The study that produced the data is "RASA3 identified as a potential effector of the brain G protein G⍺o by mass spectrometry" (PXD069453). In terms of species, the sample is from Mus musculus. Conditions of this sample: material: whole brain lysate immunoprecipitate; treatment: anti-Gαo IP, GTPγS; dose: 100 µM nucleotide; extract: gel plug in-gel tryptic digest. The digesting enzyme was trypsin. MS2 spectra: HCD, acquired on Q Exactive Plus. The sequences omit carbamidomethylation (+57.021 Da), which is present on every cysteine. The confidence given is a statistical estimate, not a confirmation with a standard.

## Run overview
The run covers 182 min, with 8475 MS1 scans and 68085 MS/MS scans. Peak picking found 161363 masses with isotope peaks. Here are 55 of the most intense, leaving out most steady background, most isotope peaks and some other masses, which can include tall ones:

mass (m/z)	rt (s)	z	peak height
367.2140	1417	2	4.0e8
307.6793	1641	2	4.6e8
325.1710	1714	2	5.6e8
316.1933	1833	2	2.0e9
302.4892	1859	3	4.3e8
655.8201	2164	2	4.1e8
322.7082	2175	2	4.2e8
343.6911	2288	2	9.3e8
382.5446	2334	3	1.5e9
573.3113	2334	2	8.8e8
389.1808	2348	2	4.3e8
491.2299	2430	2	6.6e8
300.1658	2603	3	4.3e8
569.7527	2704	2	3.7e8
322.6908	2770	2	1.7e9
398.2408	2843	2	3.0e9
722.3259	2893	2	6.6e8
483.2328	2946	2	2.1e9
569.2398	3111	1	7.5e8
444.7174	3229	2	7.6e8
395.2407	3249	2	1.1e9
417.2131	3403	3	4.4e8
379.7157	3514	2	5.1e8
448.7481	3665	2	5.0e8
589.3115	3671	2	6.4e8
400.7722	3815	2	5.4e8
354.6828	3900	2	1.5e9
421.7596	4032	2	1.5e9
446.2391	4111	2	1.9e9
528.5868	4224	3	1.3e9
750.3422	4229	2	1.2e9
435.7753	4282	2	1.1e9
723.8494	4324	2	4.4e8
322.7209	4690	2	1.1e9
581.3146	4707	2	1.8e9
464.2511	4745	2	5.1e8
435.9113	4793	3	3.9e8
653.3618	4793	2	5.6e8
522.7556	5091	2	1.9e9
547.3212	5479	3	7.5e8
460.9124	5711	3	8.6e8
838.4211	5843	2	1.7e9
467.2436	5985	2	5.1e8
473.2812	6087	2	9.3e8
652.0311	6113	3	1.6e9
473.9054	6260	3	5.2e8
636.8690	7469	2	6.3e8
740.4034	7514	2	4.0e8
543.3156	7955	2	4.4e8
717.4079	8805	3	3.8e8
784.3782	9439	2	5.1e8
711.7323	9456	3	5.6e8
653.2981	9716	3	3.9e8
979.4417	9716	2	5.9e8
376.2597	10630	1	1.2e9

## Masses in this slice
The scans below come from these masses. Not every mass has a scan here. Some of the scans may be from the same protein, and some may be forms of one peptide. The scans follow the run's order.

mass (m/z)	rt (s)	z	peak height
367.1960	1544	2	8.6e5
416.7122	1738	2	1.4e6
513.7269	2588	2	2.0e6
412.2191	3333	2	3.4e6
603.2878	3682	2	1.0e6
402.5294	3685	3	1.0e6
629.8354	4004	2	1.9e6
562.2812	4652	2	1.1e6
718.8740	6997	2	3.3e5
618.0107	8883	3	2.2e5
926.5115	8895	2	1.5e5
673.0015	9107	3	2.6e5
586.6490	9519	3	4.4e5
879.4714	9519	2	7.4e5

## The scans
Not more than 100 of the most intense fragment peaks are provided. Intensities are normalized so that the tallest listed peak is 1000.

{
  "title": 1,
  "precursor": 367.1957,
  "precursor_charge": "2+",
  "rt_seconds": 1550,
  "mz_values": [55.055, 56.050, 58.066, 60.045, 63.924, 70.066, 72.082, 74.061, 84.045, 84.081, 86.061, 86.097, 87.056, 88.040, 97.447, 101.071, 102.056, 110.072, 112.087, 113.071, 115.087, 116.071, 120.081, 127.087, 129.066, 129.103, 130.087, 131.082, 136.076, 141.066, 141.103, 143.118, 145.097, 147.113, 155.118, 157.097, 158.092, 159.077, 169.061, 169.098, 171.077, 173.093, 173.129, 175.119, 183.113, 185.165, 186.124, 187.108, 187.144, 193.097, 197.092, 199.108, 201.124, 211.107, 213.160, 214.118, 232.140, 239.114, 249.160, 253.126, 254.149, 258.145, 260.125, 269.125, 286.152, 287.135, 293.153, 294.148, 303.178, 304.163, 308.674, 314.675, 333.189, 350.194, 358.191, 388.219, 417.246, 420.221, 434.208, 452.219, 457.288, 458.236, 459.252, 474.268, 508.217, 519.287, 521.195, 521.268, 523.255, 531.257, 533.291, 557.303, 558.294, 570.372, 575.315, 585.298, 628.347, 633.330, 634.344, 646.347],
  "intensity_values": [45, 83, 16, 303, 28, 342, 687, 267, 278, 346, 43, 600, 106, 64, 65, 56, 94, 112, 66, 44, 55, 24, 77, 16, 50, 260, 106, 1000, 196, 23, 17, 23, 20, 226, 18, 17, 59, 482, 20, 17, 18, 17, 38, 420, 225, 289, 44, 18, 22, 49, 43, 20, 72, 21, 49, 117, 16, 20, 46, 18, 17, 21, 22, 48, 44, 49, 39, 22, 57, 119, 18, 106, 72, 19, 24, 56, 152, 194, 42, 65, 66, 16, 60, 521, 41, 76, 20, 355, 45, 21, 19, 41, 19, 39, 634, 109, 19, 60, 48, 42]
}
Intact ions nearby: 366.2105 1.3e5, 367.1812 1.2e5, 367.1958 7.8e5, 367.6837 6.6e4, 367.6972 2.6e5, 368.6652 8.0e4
Candidate sequences:
1. SATGLER	99%
Annotation: a(1) = 60.045, imm(T) = 74.061, imm(E-H2O) = 84.045, imm(L/I) = 86.097, imm(E) = 102.056, imm(R-NH3) = 112.087, a(2) = 131.082, b(2)-H2O = 141.066, int(AT-CO) = 145.097, y(1)-NH3 = 158.092, b(2) = 159.077, int(AT) = 173.093, y(1) = 175.119, b(3) = 260.125, y(2)-H2O = 286.152, y(2)-NH3 = 287.135, y(2) = 304.163, y(6)-H2O²⁺ = 314.675, parent-H2O²⁺ = 358.191, y(3) = 417.246, y(4) = 474.268, y(5)-H2O = 557.303, y(5)-NH3 = 558.294, y(5) = 575.315, y(6)-H2O = 628.347, y(6) = 646.347

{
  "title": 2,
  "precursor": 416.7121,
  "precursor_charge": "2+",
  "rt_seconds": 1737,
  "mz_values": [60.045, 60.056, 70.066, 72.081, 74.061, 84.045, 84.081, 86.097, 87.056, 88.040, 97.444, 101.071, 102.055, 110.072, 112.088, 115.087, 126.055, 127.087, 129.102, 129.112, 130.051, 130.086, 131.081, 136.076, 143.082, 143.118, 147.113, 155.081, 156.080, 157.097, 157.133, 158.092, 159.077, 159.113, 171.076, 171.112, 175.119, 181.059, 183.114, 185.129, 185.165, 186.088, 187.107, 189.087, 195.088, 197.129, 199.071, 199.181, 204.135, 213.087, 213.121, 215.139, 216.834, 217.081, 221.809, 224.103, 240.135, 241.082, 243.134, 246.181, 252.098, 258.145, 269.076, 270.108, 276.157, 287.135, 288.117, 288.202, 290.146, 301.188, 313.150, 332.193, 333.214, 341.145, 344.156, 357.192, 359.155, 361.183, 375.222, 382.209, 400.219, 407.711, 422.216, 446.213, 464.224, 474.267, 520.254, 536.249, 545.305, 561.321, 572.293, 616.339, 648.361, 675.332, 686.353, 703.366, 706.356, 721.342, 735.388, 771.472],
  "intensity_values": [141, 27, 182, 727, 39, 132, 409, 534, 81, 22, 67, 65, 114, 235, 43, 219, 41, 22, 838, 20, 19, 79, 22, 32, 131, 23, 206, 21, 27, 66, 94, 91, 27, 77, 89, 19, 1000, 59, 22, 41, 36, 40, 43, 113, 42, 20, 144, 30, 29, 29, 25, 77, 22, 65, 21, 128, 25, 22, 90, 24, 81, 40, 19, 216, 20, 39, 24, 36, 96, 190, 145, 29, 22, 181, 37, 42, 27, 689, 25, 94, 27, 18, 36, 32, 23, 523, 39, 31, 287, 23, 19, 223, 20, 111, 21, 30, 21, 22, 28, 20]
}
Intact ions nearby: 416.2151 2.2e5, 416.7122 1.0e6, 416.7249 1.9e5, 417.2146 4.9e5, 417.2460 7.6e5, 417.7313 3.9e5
Candidate sequences:
1. ESAALADR	99%
Annotation: imm(S) = 60.045, imm(E-H2O) = 84.045, imm(L/I) = 86.097, imm(D) = 88.040, a(1) = 102.055, imm(R-NH3) = 112.088, int(AA-CO) = 115.087, imm(R) = 129.112, int(SA-CO) = 131.081, int(AA) = 143.082, int(AL-CO) = 157.133, y(1)-NH3 = 158.092, int(SA) = 159.077, y(1) = 175.119, int(AL) = 185.129, a(2) = 189.087, b(2)-H2O = 199.071, b(2) = 217.081, b(3)-H2O = 270.108, b(3) = 288.117, y(2) = 290.146, b(4)-H2O = 341.145, y(3)-NH3 = 344.156, b(4) = 359.155, y(3) = 361.183, parent-H2O²⁺ = 407.711, y(4) = 474.267, y(5) = 545.305, y(6) = 616.339, y(7)-NH3 = 686.353, y(7) = 703.366

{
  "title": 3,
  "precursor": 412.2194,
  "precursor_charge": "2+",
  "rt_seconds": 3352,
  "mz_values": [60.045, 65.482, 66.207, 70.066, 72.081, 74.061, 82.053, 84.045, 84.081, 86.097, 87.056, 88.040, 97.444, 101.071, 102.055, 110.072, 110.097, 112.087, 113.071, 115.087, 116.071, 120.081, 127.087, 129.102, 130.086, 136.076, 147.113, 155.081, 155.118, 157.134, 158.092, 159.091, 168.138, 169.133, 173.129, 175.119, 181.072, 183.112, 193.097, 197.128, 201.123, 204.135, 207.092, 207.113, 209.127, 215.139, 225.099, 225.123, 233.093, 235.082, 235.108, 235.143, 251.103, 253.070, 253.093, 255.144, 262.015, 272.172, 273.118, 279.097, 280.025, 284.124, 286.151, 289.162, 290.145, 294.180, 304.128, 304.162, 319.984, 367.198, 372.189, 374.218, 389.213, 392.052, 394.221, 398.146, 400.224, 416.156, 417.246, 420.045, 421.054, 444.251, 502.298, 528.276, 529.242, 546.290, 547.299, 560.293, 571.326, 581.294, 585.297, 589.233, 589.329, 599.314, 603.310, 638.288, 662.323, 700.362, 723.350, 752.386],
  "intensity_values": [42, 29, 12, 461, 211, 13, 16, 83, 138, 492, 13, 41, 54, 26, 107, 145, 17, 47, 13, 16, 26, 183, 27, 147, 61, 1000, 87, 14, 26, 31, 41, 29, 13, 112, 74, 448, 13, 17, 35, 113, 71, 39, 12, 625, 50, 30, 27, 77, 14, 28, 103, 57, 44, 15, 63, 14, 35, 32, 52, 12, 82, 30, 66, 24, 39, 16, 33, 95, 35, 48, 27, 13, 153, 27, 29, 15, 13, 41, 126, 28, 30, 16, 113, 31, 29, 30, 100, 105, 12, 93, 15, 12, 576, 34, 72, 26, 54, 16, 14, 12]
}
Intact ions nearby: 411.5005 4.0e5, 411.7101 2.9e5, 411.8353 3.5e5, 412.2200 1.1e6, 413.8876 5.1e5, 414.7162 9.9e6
Candidate sequences:
1. AYSLVDR	99%
Annotation: imm(S) = 60.045, imm(V) = 72.081, imm(L/I) = 86.097, imm(D) = 88.040, imm(R-NH3) = 112.087, imm(Y) = 136.076, y(1)-NH3 = 158.092, int(SL-CO) = 173.129, y(1) = 175.119, int(SL-H2O) = 183.112, int(SL) = 201.123, a(2) = 207.113, int(YS-H2O) = 233.093, b(2) = 235.108, int(YS) = 251.103, y(2)-NH3 = 273.118, y(2) = 290.145, b(3)-H2O = 304.128, y(3)-NH3 = 372.189, y(3) = 389.213, y(4) = 502.298, y(5) = 589.329, y(6) = 752.386

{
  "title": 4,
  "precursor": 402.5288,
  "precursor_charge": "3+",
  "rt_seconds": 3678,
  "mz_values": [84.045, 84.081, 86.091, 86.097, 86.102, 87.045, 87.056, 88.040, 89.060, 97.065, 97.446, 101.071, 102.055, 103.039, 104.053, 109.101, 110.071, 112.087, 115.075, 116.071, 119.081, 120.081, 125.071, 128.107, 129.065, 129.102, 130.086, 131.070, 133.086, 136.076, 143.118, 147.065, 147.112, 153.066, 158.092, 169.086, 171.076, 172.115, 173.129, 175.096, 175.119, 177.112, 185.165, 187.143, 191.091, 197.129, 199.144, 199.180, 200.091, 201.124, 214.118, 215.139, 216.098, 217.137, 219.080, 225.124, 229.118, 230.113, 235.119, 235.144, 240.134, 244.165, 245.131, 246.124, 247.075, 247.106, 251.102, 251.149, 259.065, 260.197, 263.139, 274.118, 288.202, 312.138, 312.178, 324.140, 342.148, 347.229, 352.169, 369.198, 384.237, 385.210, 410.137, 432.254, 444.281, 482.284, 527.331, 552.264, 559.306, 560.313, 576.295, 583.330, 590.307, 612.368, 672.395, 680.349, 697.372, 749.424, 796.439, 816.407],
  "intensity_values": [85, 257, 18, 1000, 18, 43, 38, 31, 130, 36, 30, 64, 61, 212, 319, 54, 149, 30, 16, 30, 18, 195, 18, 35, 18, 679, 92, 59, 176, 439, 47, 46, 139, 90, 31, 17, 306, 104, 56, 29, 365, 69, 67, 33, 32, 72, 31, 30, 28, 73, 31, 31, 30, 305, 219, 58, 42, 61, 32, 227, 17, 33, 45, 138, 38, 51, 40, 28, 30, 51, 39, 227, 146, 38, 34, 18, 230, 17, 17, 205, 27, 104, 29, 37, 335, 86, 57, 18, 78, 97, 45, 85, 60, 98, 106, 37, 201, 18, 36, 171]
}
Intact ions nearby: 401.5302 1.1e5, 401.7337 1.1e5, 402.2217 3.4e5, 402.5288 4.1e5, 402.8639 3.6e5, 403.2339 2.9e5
Candidate sequences:
1. DMYVNTIGHR	99%
Annotation: imm(L/I) = 86.097, imm(N) = 87.056, a(1) = 88.040, imm(M) = 104.053, imm(H) = 110.071, imm(R-NH3) = 112.087, imm(Y) = 136.076, y(1)-NH3 = 158.092, y(1) = 175.119, a(2) = 219.080, b(2) = 247.075, y(2) = 312.178, y(3)-NH3 = 352.169, y(3) = 369.198, b(3) = 410.137, y(4) = 482.284, y(5) = 583.330, y(6)-NH3 = 680.349, y(6) = 697.372, y(7) = 796.439

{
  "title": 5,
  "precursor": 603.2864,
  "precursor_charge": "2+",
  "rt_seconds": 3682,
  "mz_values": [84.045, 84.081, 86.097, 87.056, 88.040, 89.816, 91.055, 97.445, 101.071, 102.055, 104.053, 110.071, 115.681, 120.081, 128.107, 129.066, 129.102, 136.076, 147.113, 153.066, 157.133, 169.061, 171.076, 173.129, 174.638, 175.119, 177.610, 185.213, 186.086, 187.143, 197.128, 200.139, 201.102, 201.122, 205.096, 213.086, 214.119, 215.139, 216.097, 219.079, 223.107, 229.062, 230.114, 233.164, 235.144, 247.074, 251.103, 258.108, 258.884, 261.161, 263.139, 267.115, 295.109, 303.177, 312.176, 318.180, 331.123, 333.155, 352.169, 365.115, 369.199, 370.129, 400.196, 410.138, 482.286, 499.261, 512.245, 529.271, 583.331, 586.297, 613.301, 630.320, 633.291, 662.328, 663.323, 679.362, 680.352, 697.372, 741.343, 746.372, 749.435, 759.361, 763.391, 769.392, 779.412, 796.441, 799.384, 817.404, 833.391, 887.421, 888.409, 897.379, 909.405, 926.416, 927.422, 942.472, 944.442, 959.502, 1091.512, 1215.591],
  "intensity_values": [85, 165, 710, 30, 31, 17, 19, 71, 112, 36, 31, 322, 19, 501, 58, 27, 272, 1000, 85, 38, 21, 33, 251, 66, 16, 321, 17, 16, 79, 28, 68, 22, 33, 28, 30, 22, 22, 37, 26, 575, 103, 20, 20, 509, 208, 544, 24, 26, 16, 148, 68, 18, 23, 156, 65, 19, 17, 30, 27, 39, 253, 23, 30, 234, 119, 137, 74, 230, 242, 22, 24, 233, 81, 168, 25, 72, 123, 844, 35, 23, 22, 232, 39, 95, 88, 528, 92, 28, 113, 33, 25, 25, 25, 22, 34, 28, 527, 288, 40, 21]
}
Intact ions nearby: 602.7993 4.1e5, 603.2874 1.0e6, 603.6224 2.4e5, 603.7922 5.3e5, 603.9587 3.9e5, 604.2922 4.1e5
Same neutral mass as scan 4, at another charge and at about the same time. Recurring here: scan 4's b(3), y(1), y(2), y(3), y(4), y(5), y(6) and y(7).
Candidate sequences:
1. DMYVNTIGHR	90%
Annotation: imm(L/I) = 86.097, imm(N) = 87.056, a(1) = 88.040, imm(M) = 104.053, imm(H) = 110.071, imm(Y) = 136.076, y(1) = 175.119, int(TI-CO) = 187.143, int(TI-H2O) = 197.128, int(VN) = 214.119, int(TI) = 215.139, int(NT) = 216.097, a(2) = 219.079, b(2)-H2O = 229.062, int(YV-CO) = 235.144, b(2) = 247.074, int(YV) = 263.139, int(MY-CO) = 267.115, int(MY) = 295.109, y(2) = 312.176, y(3)-NH3 = 352.169, y(3) = 369.199, b(3) = 410.138, y(4) = 482.286, y(5) = 583.331, y(6)-H2O = 679.362, y(6)-NH3 = 680.352, y(6) = 697.372, y(7)-NH3 = 779.412, y(7) = 796.441, y(8)-NH3 = 942.472, y(8) = 959.502

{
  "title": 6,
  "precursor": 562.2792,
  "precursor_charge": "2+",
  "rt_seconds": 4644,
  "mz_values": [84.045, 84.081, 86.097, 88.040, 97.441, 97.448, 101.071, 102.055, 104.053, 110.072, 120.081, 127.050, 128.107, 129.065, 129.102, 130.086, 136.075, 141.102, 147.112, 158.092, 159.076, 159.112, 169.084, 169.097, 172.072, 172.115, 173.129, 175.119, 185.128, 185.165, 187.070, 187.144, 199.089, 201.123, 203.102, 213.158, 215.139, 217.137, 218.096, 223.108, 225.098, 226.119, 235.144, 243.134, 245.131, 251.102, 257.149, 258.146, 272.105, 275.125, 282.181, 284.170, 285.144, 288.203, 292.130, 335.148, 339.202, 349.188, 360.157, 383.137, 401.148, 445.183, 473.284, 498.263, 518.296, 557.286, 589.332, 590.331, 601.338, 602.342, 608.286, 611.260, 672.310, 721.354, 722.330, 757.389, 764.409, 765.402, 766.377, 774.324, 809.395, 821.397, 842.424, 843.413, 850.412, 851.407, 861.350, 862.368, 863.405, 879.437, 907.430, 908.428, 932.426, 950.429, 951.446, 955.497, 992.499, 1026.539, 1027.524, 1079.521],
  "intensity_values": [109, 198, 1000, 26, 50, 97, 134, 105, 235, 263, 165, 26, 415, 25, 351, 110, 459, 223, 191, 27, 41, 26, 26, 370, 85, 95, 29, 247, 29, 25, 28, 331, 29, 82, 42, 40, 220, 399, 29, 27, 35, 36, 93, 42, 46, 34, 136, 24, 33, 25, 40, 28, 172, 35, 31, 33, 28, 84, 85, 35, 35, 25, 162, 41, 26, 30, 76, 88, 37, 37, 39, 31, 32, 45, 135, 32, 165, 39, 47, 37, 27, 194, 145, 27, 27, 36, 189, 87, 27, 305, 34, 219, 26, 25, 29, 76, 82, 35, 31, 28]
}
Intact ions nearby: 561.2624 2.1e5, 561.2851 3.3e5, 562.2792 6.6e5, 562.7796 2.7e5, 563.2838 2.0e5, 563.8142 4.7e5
Candidate sequences:
1. MLDYQGLQR	99%
Annotation: imm(Q-NH3) = 84.045, imm(L/I) = 86.097, imm(D) = 88.040, imm(Q) = 101.071, imm(M) = 104.053, imm(Y) = 136.075, y(1)-NH3 = 158.092, y(1) = 175.119, a(2) = 217.137, b(2) = 245.131, b(3) = 360.157, y(4) = 473.284, y(5) = 601.338, y(6) = 764.409, b(7) = 821.397, y(7) = 879.437, b(8)-NH3 = 932.426, y(8) = 992.499

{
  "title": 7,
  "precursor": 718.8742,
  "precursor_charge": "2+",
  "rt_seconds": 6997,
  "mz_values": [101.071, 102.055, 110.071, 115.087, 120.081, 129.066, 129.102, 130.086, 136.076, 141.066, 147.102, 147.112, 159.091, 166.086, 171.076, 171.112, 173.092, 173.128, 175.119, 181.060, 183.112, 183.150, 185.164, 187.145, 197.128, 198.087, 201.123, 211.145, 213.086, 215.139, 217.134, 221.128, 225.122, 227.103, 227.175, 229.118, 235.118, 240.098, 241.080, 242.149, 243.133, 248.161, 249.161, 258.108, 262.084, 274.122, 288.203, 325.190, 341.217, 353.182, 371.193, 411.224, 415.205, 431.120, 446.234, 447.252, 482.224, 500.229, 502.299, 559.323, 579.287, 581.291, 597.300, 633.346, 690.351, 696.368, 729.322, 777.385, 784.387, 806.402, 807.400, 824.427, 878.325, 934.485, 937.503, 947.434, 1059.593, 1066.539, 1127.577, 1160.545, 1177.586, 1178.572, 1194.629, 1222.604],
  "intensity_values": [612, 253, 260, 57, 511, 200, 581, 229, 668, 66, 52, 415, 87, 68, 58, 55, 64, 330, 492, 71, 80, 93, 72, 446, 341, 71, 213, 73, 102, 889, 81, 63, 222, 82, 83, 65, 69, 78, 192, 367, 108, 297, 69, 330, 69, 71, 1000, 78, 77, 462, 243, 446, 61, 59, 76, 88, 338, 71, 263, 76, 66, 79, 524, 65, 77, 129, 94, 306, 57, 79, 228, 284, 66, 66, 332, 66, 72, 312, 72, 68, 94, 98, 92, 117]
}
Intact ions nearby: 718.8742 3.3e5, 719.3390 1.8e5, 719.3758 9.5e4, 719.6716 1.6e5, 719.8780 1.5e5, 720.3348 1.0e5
Candidate sequences:
1. EIQELQVWYTK	99%
Annotation: imm(Q) = 101.071, a(1) = 102.055, y(1)-H2O = 129.102, y(1)-NH3 = 130.086, imm(Y) = 136.076, y(1) = 147.112, imm(W) = 159.091, a(2) = 215.139, b(2)-H2O = 225.122, int(QE-H2O) = 240.098, int(IQ) = 242.149, b(2) = 243.133, y(2) = 248.161, int(QE) = 258.108, int(LQV) = 341.217, b(3)-H2O = 353.182, b(3) = 371.193, y(3) = 411.224, b(4)-H2O = 482.224, b(4) = 500.229, y(4)-H2O = 579.287, y(4) = 597.300, y(5) = 696.368, y(6)-NH3 = 807.400, y(6) = 824.427, y(7) = 937.503, y(8) = 1066.539, y(9)-NH3 = 1177.586, y(9) = 1194.629

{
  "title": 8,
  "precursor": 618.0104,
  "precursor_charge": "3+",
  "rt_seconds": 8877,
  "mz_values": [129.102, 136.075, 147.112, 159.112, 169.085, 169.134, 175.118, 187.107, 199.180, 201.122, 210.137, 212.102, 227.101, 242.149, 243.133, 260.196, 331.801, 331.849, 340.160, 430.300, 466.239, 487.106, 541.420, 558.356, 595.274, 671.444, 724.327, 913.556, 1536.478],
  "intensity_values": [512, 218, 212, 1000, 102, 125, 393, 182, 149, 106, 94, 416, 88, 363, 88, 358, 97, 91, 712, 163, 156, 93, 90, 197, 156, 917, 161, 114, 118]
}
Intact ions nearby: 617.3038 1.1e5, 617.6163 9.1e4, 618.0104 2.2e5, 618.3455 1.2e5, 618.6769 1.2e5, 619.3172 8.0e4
Candidate sequences:
1. SVPNQPTTNEILQAVLK	90%
Annotation: y(1)-H2O = 129.102, y(1) = 147.112, a(2) = 159.112, b(2) = 187.107, int(PN) = 212.102, int(LQ) = 242.149, int(EI) = 243.133, y(2) = 260.196, int(PNQ) = 340.160, y(4) = 430.300, y(5) = 558.356, y(6) = 671.444, y(8) = 913.556

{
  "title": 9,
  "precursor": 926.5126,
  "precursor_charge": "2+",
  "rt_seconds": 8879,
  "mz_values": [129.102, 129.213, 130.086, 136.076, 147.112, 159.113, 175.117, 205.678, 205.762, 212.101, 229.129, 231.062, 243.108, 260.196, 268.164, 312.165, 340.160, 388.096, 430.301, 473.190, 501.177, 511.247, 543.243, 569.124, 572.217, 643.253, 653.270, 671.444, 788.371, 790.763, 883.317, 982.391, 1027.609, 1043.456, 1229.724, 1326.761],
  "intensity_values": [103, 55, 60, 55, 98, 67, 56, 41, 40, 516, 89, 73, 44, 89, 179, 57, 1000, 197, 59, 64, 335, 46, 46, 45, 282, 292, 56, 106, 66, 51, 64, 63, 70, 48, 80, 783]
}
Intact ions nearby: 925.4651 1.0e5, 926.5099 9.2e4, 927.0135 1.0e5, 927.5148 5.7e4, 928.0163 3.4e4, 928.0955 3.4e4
Same neutral mass as scan 8, at another charge and at about the same time. The peaks in common include scan 8's y(1), y(2), y(4) and y(6).
Candidate sequences:
1. SVPNQPTTNEILQAVLK	90%
Annotation: y(1)-H2O = 129.102, y(1)-NH3 = 130.086, y(1) = 147.112, a(2) = 159.113, y(2) = 260.196, int(PNQ) = 340.160, y(4) = 430.301, int(PTTNE) = 543.243, y(6) = 671.444, y(9) = 1027.609, y(12) = 1326.761

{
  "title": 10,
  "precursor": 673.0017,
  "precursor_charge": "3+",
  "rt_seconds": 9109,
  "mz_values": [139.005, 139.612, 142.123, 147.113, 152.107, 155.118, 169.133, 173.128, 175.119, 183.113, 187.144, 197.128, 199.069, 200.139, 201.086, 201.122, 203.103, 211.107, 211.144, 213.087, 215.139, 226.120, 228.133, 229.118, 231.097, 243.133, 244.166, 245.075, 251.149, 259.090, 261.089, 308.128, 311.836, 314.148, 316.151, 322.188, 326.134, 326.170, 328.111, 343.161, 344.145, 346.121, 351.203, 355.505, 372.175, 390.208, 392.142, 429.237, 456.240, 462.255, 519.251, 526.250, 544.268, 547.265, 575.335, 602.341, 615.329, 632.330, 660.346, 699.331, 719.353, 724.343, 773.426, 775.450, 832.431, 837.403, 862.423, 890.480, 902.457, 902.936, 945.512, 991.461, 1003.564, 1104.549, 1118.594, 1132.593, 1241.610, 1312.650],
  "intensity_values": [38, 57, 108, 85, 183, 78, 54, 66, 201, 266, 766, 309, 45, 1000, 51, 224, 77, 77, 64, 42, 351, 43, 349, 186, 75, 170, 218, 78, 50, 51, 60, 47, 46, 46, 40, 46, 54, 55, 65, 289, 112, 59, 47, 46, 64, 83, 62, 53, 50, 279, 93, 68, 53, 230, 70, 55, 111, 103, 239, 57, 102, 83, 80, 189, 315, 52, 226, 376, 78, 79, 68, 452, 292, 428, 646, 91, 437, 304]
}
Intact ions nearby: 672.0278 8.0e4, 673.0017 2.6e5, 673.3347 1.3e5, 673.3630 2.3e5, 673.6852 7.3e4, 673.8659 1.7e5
Candidate sequences:
1. LTEDFVAHLETELEQSR	99%
Annotation: y(1) = 175.119, a(2) = 187.144, b(2)-H2O = 197.128, b(2) = 215.139, int(AHL) = 322.188, b(3)-H2O = 326.170, int(TED-H2O) = 328.111, int(TED) = 346.121, int(ELE) = 372.175, y(3) = 390.208, int(EDF) = 392.142, y(4) = 519.251, y(9)-NH3²⁺ = 544.268, y(5) = 632.330, y(14)²⁺ = 837.403, y(7) = 862.423, y(8) = 991.461, y(9) = 1104.549, y(10) = 1241.610, y(11) = 1312.650

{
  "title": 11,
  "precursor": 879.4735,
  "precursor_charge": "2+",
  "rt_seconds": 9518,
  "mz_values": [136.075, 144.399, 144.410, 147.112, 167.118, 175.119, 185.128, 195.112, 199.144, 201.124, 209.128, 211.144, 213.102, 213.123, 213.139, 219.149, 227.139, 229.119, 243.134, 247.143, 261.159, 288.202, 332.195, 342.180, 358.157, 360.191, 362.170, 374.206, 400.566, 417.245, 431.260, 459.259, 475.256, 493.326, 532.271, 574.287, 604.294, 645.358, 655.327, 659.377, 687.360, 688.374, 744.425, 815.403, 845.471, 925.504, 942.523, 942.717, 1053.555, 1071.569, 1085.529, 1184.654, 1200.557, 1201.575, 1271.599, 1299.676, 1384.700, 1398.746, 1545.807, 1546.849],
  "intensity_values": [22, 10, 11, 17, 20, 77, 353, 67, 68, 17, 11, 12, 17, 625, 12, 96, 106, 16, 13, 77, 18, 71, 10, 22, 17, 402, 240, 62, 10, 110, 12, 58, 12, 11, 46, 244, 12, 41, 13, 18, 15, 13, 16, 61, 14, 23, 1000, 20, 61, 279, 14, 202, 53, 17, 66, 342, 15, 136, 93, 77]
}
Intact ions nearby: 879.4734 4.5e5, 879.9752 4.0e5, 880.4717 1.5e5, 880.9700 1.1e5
Candidate sequences:
1. (+42.01)-AVFVDLEPTVIDEIR	85%
Annotation: y(1) = 175.119, a(2) = 185.128, b(2)-H2O = 195.112, int(TV) = 201.124, b(2) = 213.123, int(VF-CO) = 219.149, int(DL) = 229.119, int(LE) = 243.134, int(VF) = 247.143, y(2) = 288.202, a(3) = 332.195, b(3)-H2O = 342.180, int(DLE) = 358.157, b(3) = 360.191, int(FVD) = 362.170, y(3) = 417.245, b(4) = 459.259, int(FVDL) = 475.256, y(4) = 532.271, b(5) = 574.287, y(5) = 645.358, int(PTVIDE) = 655.327, y(6) = 744.425, y(7) = 845.471, y(8)-NH3 = 925.504, y(8) = 942.523, y(9)-H2O = 1053.555, y(9) = 1071.569, y(10) = 1184.654, y(11) = 1299.676, y(12) = 1398.746, y(13) = 1545.807

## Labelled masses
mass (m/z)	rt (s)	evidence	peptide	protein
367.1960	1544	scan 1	SATGLER	Inpp4a
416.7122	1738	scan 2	ESAALADR	Evi5l
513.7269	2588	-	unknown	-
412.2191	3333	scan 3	AYSLVDR	Evi5l
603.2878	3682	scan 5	DMYVNTIGHR	Eci1
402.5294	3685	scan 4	DMYVNTIGHR	Eci1
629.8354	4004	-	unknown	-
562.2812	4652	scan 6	MLDYQGLQR	Galc
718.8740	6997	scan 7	EIQELQVWYTK	Galc
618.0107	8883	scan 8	SVPNQPTTNEILQAVLK	Ecpas
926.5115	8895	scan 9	SVPNQPTTNEILQAVLK	Ecpas
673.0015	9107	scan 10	LTEDFVAHLETELEQSR	Evi5l
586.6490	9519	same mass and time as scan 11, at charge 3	(+42.01)-AVFVDLEPTVIDEIR	Tuba4a
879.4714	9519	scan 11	(+42.01)-AVFVDLEPTVIDEIR	Tuba4a

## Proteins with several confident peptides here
- Scans 2, 3 and 10: 3 peptides of Ecotropic viral integration site 5 like (Evi5l, H3BKQ3). These scans cover residues 185-191, 401-408 and 463-479 of its 808 residues.
- Scans 6 and 7: 2 peptides of Galactocerebrosidase (Galc, P54818). These scans cover residues 212-220 and 419-429 of its 684 residues.